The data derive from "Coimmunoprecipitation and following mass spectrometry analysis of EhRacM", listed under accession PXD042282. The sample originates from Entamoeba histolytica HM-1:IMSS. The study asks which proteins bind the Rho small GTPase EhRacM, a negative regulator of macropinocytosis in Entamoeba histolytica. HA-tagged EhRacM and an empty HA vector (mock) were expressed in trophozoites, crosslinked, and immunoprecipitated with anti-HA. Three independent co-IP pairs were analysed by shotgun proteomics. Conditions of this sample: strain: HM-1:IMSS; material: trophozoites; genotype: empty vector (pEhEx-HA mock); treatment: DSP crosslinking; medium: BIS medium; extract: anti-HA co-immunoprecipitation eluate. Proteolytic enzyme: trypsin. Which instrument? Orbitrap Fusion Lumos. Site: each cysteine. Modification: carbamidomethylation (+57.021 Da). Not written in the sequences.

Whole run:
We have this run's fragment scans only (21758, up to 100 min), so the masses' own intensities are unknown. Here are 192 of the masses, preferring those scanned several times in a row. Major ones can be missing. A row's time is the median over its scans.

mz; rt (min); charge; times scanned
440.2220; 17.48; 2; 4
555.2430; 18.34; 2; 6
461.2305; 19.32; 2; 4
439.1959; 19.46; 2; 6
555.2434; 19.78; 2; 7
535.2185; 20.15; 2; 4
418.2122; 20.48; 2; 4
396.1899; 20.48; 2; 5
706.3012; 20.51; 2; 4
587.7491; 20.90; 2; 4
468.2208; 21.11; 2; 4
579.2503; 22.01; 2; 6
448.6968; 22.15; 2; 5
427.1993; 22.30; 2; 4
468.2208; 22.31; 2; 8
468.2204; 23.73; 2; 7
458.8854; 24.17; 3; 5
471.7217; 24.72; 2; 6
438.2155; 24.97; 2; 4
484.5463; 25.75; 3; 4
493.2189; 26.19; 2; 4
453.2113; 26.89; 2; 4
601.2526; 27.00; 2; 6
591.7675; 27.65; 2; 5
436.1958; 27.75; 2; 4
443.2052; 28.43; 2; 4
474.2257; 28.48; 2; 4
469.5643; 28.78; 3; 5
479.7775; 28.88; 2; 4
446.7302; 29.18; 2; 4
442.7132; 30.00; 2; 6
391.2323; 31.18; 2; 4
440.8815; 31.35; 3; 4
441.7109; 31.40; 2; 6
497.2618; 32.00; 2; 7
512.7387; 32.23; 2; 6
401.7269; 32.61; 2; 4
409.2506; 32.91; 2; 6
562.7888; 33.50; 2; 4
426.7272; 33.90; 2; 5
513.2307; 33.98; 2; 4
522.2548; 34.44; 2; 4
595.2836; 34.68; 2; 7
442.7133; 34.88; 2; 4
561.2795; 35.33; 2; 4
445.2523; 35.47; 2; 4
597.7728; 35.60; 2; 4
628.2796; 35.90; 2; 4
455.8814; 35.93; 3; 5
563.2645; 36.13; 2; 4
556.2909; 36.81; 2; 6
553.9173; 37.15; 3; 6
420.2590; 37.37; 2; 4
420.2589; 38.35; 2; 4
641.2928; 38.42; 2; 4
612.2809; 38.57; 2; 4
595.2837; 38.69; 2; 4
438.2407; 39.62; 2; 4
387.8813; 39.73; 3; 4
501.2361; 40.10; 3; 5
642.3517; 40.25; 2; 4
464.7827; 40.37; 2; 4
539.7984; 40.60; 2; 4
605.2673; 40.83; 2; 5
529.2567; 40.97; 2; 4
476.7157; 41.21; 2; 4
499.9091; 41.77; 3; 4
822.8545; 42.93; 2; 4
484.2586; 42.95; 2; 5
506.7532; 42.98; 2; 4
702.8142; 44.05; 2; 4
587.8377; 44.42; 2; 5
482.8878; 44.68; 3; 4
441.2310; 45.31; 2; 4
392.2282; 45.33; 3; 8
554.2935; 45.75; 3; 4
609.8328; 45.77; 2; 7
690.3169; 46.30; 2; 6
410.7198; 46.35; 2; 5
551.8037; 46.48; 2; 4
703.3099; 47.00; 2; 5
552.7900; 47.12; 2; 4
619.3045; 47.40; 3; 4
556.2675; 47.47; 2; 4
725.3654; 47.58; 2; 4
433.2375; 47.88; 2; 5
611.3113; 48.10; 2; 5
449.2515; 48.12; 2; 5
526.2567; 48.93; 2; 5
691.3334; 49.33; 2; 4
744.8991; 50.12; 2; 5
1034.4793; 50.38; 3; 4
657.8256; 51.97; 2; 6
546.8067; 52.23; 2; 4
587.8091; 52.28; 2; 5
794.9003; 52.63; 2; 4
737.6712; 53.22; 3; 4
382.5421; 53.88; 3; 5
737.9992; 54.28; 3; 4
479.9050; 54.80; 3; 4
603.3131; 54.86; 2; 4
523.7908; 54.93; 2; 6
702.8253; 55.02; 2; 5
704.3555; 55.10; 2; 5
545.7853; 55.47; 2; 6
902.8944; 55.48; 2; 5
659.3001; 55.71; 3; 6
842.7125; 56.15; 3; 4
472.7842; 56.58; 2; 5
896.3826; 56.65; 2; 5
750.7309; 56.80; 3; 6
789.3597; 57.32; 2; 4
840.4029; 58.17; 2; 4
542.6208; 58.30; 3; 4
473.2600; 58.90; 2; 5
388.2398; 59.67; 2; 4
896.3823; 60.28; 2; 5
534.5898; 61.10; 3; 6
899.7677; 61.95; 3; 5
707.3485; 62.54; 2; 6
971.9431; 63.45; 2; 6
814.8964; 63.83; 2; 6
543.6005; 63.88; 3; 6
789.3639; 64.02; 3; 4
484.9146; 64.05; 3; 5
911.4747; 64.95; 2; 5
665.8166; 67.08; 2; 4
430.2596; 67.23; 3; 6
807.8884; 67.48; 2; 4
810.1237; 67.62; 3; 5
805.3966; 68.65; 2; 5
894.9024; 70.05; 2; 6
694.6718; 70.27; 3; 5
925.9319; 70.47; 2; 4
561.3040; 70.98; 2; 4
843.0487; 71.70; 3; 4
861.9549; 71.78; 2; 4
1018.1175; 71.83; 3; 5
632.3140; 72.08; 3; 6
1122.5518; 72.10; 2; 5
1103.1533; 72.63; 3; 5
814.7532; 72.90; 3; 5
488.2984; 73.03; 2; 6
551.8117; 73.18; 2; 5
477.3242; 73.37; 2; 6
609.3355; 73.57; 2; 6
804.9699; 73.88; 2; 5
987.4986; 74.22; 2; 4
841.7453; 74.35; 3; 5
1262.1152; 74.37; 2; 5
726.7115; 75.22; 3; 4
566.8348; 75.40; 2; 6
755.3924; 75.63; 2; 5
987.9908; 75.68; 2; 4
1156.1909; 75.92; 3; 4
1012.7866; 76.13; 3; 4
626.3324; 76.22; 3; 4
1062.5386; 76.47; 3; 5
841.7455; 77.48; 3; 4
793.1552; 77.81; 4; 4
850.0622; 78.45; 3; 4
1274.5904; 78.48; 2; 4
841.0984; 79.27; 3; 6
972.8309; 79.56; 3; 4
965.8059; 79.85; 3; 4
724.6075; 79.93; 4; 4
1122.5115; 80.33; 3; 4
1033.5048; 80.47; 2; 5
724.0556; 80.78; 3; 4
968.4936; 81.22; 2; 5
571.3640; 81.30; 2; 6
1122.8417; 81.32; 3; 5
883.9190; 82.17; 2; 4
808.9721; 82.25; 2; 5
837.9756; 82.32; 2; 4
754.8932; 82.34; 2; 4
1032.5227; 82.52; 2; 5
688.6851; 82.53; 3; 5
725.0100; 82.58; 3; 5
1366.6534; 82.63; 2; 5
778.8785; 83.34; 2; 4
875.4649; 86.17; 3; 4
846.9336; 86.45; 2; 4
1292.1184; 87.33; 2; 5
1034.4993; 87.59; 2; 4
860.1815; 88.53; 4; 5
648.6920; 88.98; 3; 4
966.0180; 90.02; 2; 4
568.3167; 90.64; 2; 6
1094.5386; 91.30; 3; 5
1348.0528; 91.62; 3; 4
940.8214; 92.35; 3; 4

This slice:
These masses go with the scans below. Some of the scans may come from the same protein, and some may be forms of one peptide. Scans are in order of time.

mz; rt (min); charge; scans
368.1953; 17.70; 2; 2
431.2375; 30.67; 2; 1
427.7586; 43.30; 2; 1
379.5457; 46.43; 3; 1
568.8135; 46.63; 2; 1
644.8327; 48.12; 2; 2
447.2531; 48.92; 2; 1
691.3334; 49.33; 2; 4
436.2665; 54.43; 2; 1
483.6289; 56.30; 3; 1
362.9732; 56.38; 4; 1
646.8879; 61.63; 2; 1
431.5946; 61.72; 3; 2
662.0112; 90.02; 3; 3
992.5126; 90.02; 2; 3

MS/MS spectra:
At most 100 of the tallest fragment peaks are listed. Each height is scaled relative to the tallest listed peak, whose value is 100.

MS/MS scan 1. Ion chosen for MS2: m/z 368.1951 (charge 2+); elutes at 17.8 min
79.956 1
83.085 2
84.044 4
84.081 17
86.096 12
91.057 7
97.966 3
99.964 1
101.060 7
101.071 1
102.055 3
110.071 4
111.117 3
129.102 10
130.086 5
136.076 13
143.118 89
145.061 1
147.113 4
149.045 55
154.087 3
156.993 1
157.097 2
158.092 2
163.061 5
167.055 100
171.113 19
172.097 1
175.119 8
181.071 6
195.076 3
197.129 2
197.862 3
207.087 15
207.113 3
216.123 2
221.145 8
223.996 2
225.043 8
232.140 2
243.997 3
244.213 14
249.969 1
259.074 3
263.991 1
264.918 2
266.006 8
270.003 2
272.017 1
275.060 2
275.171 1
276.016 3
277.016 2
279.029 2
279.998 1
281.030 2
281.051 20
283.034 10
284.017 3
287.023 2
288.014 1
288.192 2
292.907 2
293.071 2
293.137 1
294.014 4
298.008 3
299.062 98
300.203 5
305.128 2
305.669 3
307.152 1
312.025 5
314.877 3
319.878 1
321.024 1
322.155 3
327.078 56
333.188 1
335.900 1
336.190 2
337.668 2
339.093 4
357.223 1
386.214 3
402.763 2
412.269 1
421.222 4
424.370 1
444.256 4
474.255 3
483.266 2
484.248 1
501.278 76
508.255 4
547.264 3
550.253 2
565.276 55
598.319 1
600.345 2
Top hit: AVGSVM(ox)R (confidence 99%)
What each peak is:
a2: 143.118
y1-NH3: 158.092
b2: 171.113
y1: 175.119
y2-NH3: 305.128
y2: 322.155
y3-CH4SO: 357.223
y3: 421.222
y4-CH4SO: 444.256
y5-CH4SO: 501.278
y4: 508.255
y5-H2O: 547.264
y5: 565.276
y6-CH4SO: 600.345

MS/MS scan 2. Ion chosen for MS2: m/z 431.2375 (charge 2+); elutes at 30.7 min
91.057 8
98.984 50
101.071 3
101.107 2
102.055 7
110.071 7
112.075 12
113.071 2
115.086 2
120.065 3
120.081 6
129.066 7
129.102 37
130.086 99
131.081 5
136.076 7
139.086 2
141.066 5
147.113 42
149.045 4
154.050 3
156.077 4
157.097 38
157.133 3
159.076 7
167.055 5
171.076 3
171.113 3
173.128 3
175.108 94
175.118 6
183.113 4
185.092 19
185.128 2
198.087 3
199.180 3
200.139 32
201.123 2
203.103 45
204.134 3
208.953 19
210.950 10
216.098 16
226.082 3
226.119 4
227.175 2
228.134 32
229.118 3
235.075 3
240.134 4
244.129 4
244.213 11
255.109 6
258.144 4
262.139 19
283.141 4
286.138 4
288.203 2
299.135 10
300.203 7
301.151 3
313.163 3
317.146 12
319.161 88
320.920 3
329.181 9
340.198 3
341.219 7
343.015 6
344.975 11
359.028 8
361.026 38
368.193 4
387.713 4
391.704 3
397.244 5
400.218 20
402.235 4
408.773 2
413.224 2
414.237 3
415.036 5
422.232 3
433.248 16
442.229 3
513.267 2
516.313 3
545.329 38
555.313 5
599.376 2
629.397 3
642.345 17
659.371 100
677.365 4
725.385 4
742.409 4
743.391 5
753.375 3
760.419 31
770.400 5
Top hit: TTNIIGDK (confidence 99%)
What each peak is:
Imm-K: 101.107
y1-H2O: 129.102
y1-NH3: 130.086
y1: 147.113
internal IG: 171.113
a2: 175.108
b2-H2O: 185.092
internal TN-H2O: 198.087
internal II-CO: 199.180
internal NI-CO: 200.139
b2: 203.103
internal TN: 216.098
internal II: 227.175
internal NI: 228.134
y2-H2O: 244.129
y2: 262.139
internal IGD: 286.138
b3-H2O: 299.135
y3-H2O: 301.151
b3: 317.146
y3: 319.161
internal TNI: 329.181
internal NII: 341.219
y4-H2O: 414.237
precursor-H2O 2+: 422.232
y5: 545.329
y6-NH3: 642.345
y6: 659.371
y7-H2O: 742.409
y7-NH3: 743.391
y7: 760.419

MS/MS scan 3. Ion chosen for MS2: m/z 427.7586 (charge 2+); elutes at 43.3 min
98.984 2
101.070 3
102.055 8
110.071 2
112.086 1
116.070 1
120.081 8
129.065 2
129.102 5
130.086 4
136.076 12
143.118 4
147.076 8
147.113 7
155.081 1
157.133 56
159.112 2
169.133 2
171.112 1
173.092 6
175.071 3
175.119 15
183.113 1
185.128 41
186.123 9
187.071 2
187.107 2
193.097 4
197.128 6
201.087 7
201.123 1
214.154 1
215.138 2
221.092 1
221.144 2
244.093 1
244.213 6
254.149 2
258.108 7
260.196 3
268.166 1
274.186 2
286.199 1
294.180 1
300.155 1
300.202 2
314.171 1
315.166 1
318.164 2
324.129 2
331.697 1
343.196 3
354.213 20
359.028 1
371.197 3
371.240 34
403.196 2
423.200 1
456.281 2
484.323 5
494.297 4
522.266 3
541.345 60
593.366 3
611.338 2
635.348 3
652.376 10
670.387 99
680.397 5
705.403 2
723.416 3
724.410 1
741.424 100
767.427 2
Top hit: IAEGLPVR (confidence 99%)
What each peak is:
Imm-E: 102.055
Imm-R-NH3: 112.086
internal GL-CO: 143.118
a2: 157.133
internal PV-CO: 169.133
internal GL: 171.112
internal AE-CO: 173.092
y1: 175.119
b2: 185.128
internal EG: 187.071
internal PV: 197.128
internal AE: 201.087
internal AEG: 258.108
internal GLP: 268.166
y2: 274.186
internal EGL: 300.155
b3: 314.171
y3-NH3: 354.213
y3: 371.240
y4: 484.323
y5: 541.345
y6-H2O: 652.376
y6: 670.387
b7: 680.397
y7-H2O: 723.416
y7: 741.424

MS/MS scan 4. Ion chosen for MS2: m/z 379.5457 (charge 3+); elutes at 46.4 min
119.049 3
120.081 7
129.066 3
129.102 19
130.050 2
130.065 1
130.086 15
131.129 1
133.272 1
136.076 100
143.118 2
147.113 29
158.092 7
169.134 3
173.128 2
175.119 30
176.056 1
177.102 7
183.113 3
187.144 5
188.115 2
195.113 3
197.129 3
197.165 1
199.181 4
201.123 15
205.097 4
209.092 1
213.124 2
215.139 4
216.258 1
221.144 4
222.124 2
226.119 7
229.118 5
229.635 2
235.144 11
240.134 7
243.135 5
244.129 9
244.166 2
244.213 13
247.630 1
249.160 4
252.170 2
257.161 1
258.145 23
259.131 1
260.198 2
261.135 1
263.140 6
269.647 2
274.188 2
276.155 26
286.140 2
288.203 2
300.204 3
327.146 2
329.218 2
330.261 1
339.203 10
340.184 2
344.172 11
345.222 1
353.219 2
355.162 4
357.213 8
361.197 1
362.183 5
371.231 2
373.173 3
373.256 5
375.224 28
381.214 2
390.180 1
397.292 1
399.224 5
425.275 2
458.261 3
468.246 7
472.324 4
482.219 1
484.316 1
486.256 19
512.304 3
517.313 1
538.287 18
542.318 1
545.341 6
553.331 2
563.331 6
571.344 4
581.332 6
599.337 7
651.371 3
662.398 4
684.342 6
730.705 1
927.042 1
Top hit: DKIELYVEK (confidence 99%)
What each peak is:
y1-H2O: 129.102
y1-NH3: 130.086
Imm-Y: 136.076
y1: 147.113
y3 2+: 188.115
internal VE-CO: 201.123
internal IE-CO: 215.139
b2-H2O: 226.119
internal VE: 229.118
internal YV-CO: 235.144
internal IE: 243.135
b2: 244.129
y2-H2O: 258.145
y2-NH3: 259.131
y4-NH3 2+: 261.135
internal YV: 263.140
y4 2+: 269.647
y2: 276.155
a3: 329.218
b3-H2O: 339.203
b3-NH3: 340.184
internal KIE-H2O: 353.219
b3: 357.213
internal KIE: 371.231
y3: 375.224
a4: 458.261
b4-H2O: 468.246
internal KIEL: 484.316
b4: 486.256
y4: 538.287
a5: 571.344
b5-H2O: 581.332
b5: 599.337
y5: 651.371

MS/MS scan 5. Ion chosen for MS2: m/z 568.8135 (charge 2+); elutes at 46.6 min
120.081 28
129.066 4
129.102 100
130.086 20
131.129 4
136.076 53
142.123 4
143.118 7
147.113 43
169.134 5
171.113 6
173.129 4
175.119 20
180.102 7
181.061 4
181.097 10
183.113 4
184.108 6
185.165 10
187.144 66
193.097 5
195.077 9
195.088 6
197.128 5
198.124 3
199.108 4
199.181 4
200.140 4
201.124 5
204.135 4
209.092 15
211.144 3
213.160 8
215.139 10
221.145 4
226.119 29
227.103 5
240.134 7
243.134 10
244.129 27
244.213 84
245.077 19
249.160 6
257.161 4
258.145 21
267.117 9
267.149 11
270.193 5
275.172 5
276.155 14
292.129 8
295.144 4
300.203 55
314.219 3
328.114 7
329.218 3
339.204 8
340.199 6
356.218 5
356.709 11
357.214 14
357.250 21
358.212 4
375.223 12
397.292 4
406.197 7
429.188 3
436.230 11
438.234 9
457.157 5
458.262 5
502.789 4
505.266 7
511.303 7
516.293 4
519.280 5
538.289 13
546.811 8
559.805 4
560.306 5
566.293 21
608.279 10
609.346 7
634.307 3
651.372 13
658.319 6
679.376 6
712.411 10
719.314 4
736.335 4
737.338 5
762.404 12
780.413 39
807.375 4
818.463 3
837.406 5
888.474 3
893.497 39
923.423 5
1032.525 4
The same neutral mass as scan 4, in a different charge state and at about the same time. The peaks in common include scan 4's b2, b3, y1, y2, y3, y4 and y5.
Top hit: DKIELYVEK (confidence 99%)
What each peak is:
y1-H2O: 129.102
y1-NH3: 130.086
Imm-Y: 136.076
y1: 147.113
b2-H2O: 226.119
b2-NH3: 227.103
b2: 244.129
y2-H2O: 258.145
y2: 276.155
a3: 329.218
b3-H2O: 339.204
internal IEL: 356.218
b3: 357.214
y3: 375.223
internal ELY: 406.197
y8-NH3 2+: 502.789
internal ELYV: 505.266
y8 2+: 511.303
internal IELY: 519.280
y4: 538.289
precursor-H2O 2+: 559.805
precursor-NH3 2+: 560.306
y5: 651.372
b6: 762.404
y6: 780.413
y7: 893.497

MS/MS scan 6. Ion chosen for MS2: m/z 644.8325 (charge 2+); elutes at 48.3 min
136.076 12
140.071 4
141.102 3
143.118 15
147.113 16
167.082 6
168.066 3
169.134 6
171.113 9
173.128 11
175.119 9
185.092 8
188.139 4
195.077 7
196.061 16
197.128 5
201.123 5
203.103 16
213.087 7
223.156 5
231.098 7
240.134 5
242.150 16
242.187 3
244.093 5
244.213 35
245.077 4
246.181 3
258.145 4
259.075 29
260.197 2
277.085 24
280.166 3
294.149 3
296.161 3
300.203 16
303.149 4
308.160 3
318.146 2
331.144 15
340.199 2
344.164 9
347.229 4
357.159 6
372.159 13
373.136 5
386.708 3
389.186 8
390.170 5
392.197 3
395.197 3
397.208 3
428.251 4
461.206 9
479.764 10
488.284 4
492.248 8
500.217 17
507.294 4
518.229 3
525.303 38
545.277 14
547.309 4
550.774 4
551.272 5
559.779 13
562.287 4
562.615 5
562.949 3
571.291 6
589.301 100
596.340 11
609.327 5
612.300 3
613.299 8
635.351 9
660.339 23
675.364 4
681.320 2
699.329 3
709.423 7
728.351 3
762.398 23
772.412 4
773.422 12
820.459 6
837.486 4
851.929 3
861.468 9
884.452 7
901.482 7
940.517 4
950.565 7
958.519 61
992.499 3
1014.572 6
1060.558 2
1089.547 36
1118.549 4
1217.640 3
Top hit: GLCPVSQAESIK (confidence 99%)
What each peak is:
a2: 143.118
y1: 147.113
b2: 171.113
y2-H2O: 242.187
y2: 260.197
a3: 303.149
b3: 331.144
y3: 347.229
internal CPV: 357.159
y9 2+: 479.764
y5: 547.309
y10-H2O 2+: 550.774
y10 2+: 559.779
internal PVSQAE: 612.300
y6: 675.364
y7: 762.398
y8: 861.468
y9-H2O: 940.517
y9: 958.519
y10: 1118.549
Apparently also in the isolation window: EM(ox)IQLAPPTM(ox)K, 2+, precursor 645.83. Ions: b2 277.085, y2 294.149, b3 390.170, y3 395.197, y4 492.248, b4 518.229, y5 589.301, y6 660.339, y7 773.422, y8 901.482

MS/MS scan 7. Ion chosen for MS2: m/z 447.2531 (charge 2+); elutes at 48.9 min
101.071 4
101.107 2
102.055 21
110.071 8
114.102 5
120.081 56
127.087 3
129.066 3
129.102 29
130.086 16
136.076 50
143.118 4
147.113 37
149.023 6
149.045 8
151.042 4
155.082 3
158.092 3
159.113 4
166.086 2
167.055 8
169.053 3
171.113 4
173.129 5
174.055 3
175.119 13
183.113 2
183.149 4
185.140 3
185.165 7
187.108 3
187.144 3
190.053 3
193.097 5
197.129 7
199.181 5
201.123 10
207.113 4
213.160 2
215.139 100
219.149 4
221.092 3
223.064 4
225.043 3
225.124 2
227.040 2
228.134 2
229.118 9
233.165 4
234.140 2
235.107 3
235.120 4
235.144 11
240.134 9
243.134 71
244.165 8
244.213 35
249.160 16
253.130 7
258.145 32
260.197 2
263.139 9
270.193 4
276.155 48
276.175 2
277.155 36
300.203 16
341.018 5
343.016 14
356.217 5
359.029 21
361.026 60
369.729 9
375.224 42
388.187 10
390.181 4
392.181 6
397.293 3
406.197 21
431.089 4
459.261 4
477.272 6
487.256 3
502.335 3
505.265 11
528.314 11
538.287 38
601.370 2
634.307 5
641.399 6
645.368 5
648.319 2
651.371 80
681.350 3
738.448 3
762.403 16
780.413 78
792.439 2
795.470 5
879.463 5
Relative to scan 5, the neutral mass is about 243.12 Da lighter. The peaks in common include scan 5's y1, y2, y3, y4, y5 and y6.
Top hit: IELYVEK (confidence 99%)
What each peak is:
Imm-K: 101.107
Imm-E: 102.055
y1-H2O: 129.102
y1-NH3: 130.086
Imm-Y: 136.076
y1: 147.113
internal VE-CO: 201.123
a2: 215.139
b2-H2O: 225.124
internal VE: 229.118
internal YV-CO: 235.144
b2: 243.134
internal LY-CO: 249.160
y2-H2O: 258.145
internal YV: 263.139
y2: 276.155
internal LY: 277.155
b3: 356.217
y3: 375.224
internal ELY-H2O: 388.187
internal YVE: 392.181
internal ELY: 406.197
internal ELYV: 505.265
y4: 538.287
y5: 651.371
y6-H2O: 762.403
y6: 780.413

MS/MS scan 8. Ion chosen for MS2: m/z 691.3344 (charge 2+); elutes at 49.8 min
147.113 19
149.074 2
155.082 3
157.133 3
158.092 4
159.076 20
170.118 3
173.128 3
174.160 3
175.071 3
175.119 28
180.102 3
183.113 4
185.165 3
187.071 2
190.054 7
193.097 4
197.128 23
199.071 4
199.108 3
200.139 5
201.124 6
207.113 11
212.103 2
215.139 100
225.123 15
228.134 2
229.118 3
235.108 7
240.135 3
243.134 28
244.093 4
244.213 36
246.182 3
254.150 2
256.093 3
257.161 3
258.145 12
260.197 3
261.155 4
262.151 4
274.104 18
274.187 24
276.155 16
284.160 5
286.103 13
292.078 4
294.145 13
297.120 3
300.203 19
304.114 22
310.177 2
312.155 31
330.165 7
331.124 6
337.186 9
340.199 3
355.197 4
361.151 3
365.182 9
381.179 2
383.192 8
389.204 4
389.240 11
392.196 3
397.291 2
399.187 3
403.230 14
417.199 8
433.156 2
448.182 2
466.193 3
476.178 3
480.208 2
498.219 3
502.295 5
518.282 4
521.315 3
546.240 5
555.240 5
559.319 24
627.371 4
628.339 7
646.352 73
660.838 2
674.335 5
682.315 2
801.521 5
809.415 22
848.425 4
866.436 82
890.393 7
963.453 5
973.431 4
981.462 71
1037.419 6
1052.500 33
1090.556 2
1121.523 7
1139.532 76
Top hit: ELSADGYSGVEVR (confidence 99%)
What each peak is:
y1-NH3: 158.092
internal SA: 159.076
internal LS-CO: 173.128
y1: 175.119
internal LS-H2O: 183.113
internal AD: 187.071
internal LS: 201.124
a2: 215.139
b2-H2O: 225.123
internal VE: 229.118
b2: 243.134
internal ADG: 244.093
internal SAD-H2O: 256.093
y2-NH3: 257.161
internal SAD: 274.104
y2: 274.187
b3-H2O: 312.155
b3: 330.165
internal SADG: 331.124
b4-H2O: 383.192
y3: 403.230
b5-H2O: 498.219
y4: 502.295
b6-H2O: 555.240
y5: 559.319
y6-H2O: 628.339
y6: 646.352
y7: 809.415
y8-H2O: 848.425
y8: 866.436
y9-H2O: 963.453
y9: 981.462
y10: 1052.500
y11-H2O: 1121.523
y11: 1139.532

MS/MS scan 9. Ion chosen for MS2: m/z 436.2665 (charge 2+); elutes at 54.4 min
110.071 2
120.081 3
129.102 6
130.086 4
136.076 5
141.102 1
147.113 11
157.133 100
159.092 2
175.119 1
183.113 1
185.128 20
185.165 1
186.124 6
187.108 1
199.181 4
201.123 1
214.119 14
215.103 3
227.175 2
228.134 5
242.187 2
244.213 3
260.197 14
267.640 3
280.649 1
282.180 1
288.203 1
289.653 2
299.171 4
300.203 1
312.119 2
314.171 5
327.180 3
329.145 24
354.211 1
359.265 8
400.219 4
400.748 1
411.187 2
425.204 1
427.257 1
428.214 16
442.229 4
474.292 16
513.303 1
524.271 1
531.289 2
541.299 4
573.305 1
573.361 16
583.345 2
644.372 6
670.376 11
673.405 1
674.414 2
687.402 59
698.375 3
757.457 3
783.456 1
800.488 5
Top hit: ALNVDVLK (confidence 99%)
What each peak is:
y1-H2O: 129.102
y1-NH3: 130.086
y1: 147.113
a2: 157.133
b2: 185.128
internal NV-CO: 186.124
internal VD-CO: 187.108
internal NV: 214.119
internal VD: 215.103
internal LN: 228.134
y2-H2O: 242.187
y2: 260.197
b3: 299.171
internal VDV: 314.171
internal NVD: 329.145
y3: 359.265
y7 2+: 400.748
precursor-H2O 2+: 427.257
internal NVDV: 428.214
internal LNVD: 442.229
y4: 474.292
y5: 573.361
y6-NH3: 670.376
y6: 687.402
y7-NH3: 783.456
y7: 800.488

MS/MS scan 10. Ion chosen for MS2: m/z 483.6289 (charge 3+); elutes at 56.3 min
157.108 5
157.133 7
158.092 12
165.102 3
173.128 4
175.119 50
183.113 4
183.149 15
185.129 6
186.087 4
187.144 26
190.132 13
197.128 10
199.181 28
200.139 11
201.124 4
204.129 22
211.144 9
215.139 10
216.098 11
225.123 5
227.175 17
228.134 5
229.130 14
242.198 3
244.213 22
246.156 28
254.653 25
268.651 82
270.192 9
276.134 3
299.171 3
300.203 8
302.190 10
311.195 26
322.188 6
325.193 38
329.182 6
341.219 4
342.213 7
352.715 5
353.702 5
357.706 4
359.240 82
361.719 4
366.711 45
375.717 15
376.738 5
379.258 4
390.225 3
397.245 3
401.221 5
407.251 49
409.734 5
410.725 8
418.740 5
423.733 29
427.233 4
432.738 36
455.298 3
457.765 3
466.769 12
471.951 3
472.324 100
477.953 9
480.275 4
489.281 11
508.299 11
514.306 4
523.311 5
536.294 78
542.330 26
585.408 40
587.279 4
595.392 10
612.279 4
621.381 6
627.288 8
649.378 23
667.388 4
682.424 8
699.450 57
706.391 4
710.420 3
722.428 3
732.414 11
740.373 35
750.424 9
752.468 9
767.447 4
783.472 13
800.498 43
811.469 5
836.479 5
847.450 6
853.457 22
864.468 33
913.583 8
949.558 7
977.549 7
Top hit: RIHELTNLLIAR (confidence 99%)
What each peak is:
y1-H2O: 157.108
internal IA-CO: 157.133
y1-NH3: 158.092
y1: 175.119
internal IA: 185.129
internal LT-CO: 187.144
internal LT-H2O: 197.128
internal LL-CO: 199.181
internal NL-CO: 200.139
b3 2+: 204.129
internal LT: 215.139
internal TN: 216.098
internal LL: 227.175
internal NL: 228.134
y2-NH3: 229.130
a2: 242.198
y2: 246.156
b4 2+: 268.651
b2: 270.192
b5 2+: 325.193
internal LTN: 329.182
internal NLL: 341.219
y3-NH3: 342.213
y3: 359.240
b6-H2O 2+: 366.711
b6 2+: 375.717
a3: 379.258
b3-NH3: 390.225
b3: 407.251
b7-H2O 2+: 423.733
b7 2+: 432.738
y4-NH3: 455.298
y4: 472.324
precursor-NH3 3+: 477.953
b8-H2O 2+: 480.275
b8 2+: 489.281
a4: 508.299
b4: 536.294
y5: 585.408
a5: 621.381
b5: 649.378
y6-NH3: 682.424
y6: 699.450
a6: 722.428
b6-H2O: 732.414
b6: 750.424
y7-NH3: 783.472
y7: 800.498
a7: 836.479
b7-NH3: 847.450
b7: 864.468
y8: 913.583
a8: 949.558
b8: 977.549

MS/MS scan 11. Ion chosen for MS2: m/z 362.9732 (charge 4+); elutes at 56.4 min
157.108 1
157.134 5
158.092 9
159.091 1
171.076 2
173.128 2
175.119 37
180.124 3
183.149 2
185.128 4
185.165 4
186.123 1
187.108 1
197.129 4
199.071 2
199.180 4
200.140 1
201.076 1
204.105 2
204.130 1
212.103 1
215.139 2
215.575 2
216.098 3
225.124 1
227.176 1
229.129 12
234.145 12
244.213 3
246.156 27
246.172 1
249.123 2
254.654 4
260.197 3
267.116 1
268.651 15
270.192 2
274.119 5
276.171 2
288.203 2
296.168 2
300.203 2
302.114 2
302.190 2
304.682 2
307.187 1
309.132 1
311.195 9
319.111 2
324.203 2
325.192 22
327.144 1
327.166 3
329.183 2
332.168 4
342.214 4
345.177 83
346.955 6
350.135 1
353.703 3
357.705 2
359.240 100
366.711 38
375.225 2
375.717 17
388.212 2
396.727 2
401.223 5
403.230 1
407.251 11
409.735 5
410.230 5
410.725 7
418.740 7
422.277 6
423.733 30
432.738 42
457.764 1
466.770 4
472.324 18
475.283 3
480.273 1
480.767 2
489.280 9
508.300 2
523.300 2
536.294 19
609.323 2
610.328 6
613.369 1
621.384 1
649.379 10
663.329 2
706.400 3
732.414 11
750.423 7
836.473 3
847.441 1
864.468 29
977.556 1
The same neutral mass as scan 10, at another charge and at about the same time. The peaks in common include scan 10's b7, b7 2+, b8, b8 2+, y1, y2, y3 and y4.
Top hit: RIHELTNLLIAR (confidence 99%)
What each peak is:
y1-H2O: 157.108
internal IA-CO: 157.134
y1-NH3: 158.092
y1: 175.119
y3 2+: 180.124
internal IA: 185.128
internal LT-H2O: 197.129
internal LL-CO: 199.180
b3 2+: 204.130
internal LT: 215.139
internal TN: 216.098
internal LL: 227.176
y2-NH3: 229.129
y2: 246.156
b4 2+: 268.651
b2: 270.192
b5 2+: 325.192
internal LTN: 329.183
y3-NH3: 342.214
y3: 359.240
b6-H2O 2+: 366.711
b6 2+: 375.717
b3: 407.251
b7-H2O 2+: 423.733
b7 2+: 432.738
y4: 472.324
b8-H2O 2+: 480.273
b8-NH3 2+: 480.767
b8 2+: 489.280
a4: 508.300
b4: 536.294
a5: 621.384
b5: 649.379
b6-H2O: 732.414
b6: 750.423
a7: 836.473
b7-NH3: 847.441
b7: 864.468
b8: 977.556

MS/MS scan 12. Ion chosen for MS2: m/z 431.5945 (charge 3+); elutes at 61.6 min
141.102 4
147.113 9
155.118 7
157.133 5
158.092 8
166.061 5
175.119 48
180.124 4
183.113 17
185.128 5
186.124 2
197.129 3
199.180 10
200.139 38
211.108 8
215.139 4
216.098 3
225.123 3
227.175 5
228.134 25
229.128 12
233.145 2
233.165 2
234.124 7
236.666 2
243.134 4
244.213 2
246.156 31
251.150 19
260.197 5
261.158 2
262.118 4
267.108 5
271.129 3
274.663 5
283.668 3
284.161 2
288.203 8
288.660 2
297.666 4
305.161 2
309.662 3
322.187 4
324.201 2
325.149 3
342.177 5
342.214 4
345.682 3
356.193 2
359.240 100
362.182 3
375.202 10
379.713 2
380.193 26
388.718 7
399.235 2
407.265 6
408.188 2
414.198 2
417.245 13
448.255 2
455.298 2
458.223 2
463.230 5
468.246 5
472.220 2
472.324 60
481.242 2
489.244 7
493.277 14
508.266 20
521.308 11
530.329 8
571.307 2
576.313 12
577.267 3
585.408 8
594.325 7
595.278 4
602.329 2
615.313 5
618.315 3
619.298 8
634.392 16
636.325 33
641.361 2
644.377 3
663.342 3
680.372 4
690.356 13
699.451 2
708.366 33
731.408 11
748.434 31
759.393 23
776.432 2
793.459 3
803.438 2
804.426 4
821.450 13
Against scan 11, the neutral mass is about 156.10 Da lighter. Recurring here: that scan's y1, y2, y3, y3 2+ and y4. Shifted by that mass, divided by the ion's charge: that scan's b3 to 251.150 (b2 here), b4 to 380.193 (b3 here), b5 to 493.277 (b4 here), b6 to 594.325 (b5 here), b6 2+ to 297.666 (b5 2+ here).
Top hit: IHELTNLLIAR (confidence 99%)
What each peak is:
internal IA-CO: 157.133
y1-NH3: 158.092
y1: 175.119
y3 2+: 180.124
internal IA: 185.128
internal LT-H2O: 197.129
internal LL-CO: 199.180
internal NL-CO: 200.139
internal LT: 215.139
internal TN: 216.098
internal EL-H2O: 225.123
internal LL: 227.175
internal NL: 228.134
y2-NH3: 229.128
y4 2+: 236.666
internal EL: 243.134
y2: 246.156
b2: 251.150
internal HE: 267.108
b5-H2O 2+: 288.660
b5 2+: 297.666
y3-NH3: 342.214
b6-H2O 2+: 345.682
y3: 359.240
b3-H2O: 362.182
b3: 380.193
y4-NH3: 455.298
internal ELTN: 458.223
y4: 472.324
internal HELT: 481.242
b4: 493.277
b5-H2O: 576.313
y5: 585.408
b5: 594.325
a6: 680.372
b6-H2O: 690.356
y6: 699.451
b6: 708.366
a7: 793.459
b7-H2O: 803.438
b7-NH3: 804.426
b7: 821.450

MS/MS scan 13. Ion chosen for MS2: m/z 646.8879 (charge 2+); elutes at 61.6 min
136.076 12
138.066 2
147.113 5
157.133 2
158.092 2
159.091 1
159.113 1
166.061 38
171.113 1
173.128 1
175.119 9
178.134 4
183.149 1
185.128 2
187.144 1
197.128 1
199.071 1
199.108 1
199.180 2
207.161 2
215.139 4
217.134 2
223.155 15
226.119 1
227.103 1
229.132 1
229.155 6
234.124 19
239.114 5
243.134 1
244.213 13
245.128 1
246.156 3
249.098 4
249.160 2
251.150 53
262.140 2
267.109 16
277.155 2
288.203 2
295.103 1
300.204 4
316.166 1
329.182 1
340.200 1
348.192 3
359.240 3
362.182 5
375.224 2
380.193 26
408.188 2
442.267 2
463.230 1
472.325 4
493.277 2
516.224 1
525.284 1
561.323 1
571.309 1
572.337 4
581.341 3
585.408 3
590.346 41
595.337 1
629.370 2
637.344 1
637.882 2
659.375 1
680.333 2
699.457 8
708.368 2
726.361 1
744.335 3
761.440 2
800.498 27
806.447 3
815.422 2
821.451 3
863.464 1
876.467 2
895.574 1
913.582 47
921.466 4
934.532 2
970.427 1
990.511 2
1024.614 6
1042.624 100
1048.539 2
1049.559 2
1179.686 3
Same neutral mass as scan 12, at another charge and at about the same time. The peaks in common include scan 12's b6, b7, y1, y2, y3, y4, y5 and y6.
Top hit: IHELTNLLIAR (confidence 99%)
What each peak is:
internal IA-CO: 157.133
y1-NH3: 158.092
y1: 175.119
internal IA: 185.128
internal LT-CO: 187.144
internal LT-H2O: 197.128
internal LT: 215.139
a2: 223.155
y2-NH3: 229.132
internal HE-CO: 239.114
internal EL: 243.134
y2: 246.156
internal HE-H2O: 249.098
b2: 251.150
internal HE: 267.109
internal LTN: 329.182
y3: 359.240
b3-H2O: 362.182
b3: 380.193
internal LTNL: 442.267
y4: 472.325
b4: 493.277
y10-H2O 2+: 581.341
y5: 585.408
y10 2+: 590.346
precursor-H2O 2+: 637.882
y6: 699.457
b6: 708.368
y7: 800.498
b7: 821.451
y8-H2O: 895.574
y8: 913.582
b8: 934.532
y9-H2O: 1024.614
y9: 1042.624
y10: 1179.686

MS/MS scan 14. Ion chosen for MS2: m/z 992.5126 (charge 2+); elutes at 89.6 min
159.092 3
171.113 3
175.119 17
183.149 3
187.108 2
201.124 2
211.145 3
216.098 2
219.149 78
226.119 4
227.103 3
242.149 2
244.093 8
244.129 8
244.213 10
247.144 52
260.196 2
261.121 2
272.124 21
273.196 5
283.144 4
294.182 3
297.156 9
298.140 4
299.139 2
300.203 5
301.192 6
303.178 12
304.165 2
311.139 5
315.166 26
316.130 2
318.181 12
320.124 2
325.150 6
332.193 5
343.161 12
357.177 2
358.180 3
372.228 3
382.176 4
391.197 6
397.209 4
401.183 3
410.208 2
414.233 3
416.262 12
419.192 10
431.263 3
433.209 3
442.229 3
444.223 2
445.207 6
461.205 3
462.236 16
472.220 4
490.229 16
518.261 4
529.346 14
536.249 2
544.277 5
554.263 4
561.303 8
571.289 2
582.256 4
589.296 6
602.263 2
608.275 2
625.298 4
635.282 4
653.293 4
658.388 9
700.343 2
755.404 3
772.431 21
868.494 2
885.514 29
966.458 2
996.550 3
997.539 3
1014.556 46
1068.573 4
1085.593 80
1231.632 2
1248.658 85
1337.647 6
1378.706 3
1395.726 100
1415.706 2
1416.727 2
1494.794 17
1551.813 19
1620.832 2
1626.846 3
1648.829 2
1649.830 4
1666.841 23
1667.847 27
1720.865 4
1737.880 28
Top hit: FVADGVFYAELNELLQR (confidence 99%)
What each peak is:
internal VA: 171.113
y1: 175.119
internal NE-CO: 216.098
a2: 219.149
internal LQ: 242.149
internal NE: 244.093
b2: 247.144
internal DGV: 272.124
internal FY-CO: 283.144
y2: 303.178
internal GVF: 304.165
internal FY: 311.139
b3: 318.181
internal VADG: 343.161
internal ELN: 357.177
internal FYA: 382.176
internal VFY: 410.208
y3: 416.262
internal DGVF: 419.192
b4: 433.209
a5: 462.236
b5-H2O: 472.220
b5: 490.229
y4: 529.346
a6: 561.303
b6-H2O: 571.289
b6: 589.296
y5: 658.388
y6-NH3: 755.404
y6: 772.431
y7-NH3: 868.494
y7: 885.514
y8-H2O: 996.550
y8-NH3: 997.539
y8: 1014.556
y9-NH3: 1068.573
y9: 1085.593
y10-NH3: 1231.632
y10: 1248.658
y11-NH3: 1378.706
y11: 1395.726
y12: 1494.794
y13: 1551.813
y14-H2O: 1648.829
y14-NH3: 1649.830
y14: 1666.841
y14 isotope: 1667.847
y15-NH3: 1720.865
y15: 1737.880

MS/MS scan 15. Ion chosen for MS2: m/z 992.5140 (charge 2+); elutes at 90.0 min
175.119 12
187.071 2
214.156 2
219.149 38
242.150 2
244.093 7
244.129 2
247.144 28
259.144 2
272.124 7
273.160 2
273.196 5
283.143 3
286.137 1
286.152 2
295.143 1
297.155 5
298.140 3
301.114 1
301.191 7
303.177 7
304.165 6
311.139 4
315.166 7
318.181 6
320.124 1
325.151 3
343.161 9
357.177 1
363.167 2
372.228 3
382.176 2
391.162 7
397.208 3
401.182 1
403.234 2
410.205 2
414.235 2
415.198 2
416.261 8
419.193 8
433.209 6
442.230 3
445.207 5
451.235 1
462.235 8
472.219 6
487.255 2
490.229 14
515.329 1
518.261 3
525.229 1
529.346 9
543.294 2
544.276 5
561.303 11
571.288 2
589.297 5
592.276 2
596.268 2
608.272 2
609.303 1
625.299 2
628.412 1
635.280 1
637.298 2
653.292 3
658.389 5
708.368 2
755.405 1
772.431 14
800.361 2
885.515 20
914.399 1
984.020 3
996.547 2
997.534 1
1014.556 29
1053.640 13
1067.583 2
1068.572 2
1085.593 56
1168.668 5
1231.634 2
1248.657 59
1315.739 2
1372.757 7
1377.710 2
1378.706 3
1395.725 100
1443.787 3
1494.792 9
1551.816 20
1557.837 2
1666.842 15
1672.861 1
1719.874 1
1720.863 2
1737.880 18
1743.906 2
The same precursor as scan 14 and at about the same time. The peaks in common include scan 14's y8, y9, y10, y11, y12, y13, y14 and y15.
Top hit: FVADGVFYAELNELLQR (confidence 99%)
What each peak is:
y1: 175.119
internal AD: 187.071
internal LQ-CO: 214.156
a2: 219.149
internal LQ: 242.150
internal NE: 244.093
b2: 247.144
internal DGV: 272.124
internal FY-CO: 283.143
internal VAD: 286.137
y2-NH3: 286.152
y2: 303.177
internal GVF: 304.165
internal FY: 311.139
b3: 318.181
internal VADG: 343.161
internal ELN: 357.177
internal FYA: 382.176
internal VFY: 410.205
b4-H2O: 415.198
y3: 416.261
internal DGVF: 419.193
b4: 433.209
a5: 462.235
b5-H2O: 472.219
b5: 490.229
y4: 529.346
a6: 561.303
b6-H2O: 571.288
b6: 589.297
y5: 658.389
y6-NH3: 755.405
y6: 772.431
y7: 885.515
y8-H2O: 996.547
y8-NH3: 997.534
y8: 1014.556
y9-H2O: 1067.583
y9-NH3: 1068.572
y9: 1085.593
y10-NH3: 1231.634
y10: 1248.657
y11-H2O: 1377.710
y11-NH3: 1378.706
y11: 1395.725
y12: 1494.792
y13: 1551.816
y14: 1666.842
y15-H2O: 1719.874
y15-NH3: 1720.863
y15: 1737.880

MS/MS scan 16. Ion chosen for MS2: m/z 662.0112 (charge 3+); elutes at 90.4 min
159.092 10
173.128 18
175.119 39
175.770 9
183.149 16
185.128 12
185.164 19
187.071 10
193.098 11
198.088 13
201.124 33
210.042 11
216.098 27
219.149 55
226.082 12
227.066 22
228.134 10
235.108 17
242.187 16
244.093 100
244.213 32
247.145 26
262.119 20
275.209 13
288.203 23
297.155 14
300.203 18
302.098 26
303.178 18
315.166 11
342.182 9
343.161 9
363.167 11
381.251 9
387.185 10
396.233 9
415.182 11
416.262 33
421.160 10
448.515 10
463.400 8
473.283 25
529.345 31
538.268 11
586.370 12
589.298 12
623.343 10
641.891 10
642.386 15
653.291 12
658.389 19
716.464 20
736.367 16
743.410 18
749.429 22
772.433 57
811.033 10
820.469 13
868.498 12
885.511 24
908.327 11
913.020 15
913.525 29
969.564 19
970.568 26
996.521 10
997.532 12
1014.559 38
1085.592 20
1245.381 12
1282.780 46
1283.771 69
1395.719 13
Same neutral mass as scan 14, at another charge. Recurring here: that scan's y3, y4, y5, y6, y7, y8, y9 and y11.
Top hit: FVADGVFYAELNELLQR (confidence 99%)
What each peak is:
y1: 175.119
a2: 219.149
internal ADG: 244.093
b2: 247.145
y2: 303.178
internal VADG: 343.161
y3: 416.262
y4: 529.345
b6: 589.298
y5: 658.389
b7: 736.367
y6: 772.433
y7-NH3: 868.498
y7: 885.511
y8-NH3: 997.532
y8: 1014.559
y9: 1085.592
y11: 1395.719

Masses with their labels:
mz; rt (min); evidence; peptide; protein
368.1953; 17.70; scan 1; AVGSVM(ox)R; 40S ribosomal protein S3 (C4LT02)
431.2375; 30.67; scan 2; TTNIIGDK; 40S ribosomal protein S3 (C4LT02)
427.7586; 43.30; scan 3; IAEGLPVR; 40S ribosomal protein S3 (C4LT02)
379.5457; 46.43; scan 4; DKIELYVEK; 40S ribosomal protein S3 (C4LT02)
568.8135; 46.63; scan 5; DKIELYVEK; 40S ribosomal protein S3 (C4LT02)
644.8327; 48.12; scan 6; GLCPVSQAESIK; 40S ribosomal protein S3 (C4LT02)
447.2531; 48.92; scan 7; IELYVEK; 40S ribosomal protein S3 (C4LT02)
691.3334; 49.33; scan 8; ELSADGYSGVEVR; 40S ribosomal protein S3 (C4LT02)
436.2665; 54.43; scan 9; ALNVDVLK; 40S ribosomal protein S3 (C4LT02)
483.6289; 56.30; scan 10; RIHELTNLLIAR; 40S ribosomal protein S3 (C4LT02)
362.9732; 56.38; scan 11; RIHELTNLLIAR; 40S ribosomal protein S3 (C4LT02)
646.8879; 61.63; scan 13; IHELTNLLIAR; 40S ribosomal protein S3 (C4LT02)
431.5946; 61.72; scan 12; IHELTNLLIAR; 40S ribosomal protein S3 (C4LT02)
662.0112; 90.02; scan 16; FVADGVFYAELNELLQR; 40S ribosomal protein S3 (C4LT02)
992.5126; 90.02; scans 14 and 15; FVADGVFYAELNELLQR; 40S ribosomal protein S3 (C4LT02)

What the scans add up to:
- Scans 1, 2, 3, 4, 5, 6, 7, 8, 9, 10, 11, 12, 13, 14, 15 and 16: 11 peptides of 40S ribosomal protein S3 (EHI_146340, C4LT02). These scans cover residues 9-16, 25-54, 69-76, 79-90, 96-104, 109-120, 123-130 and 132-138 of its 244 residues.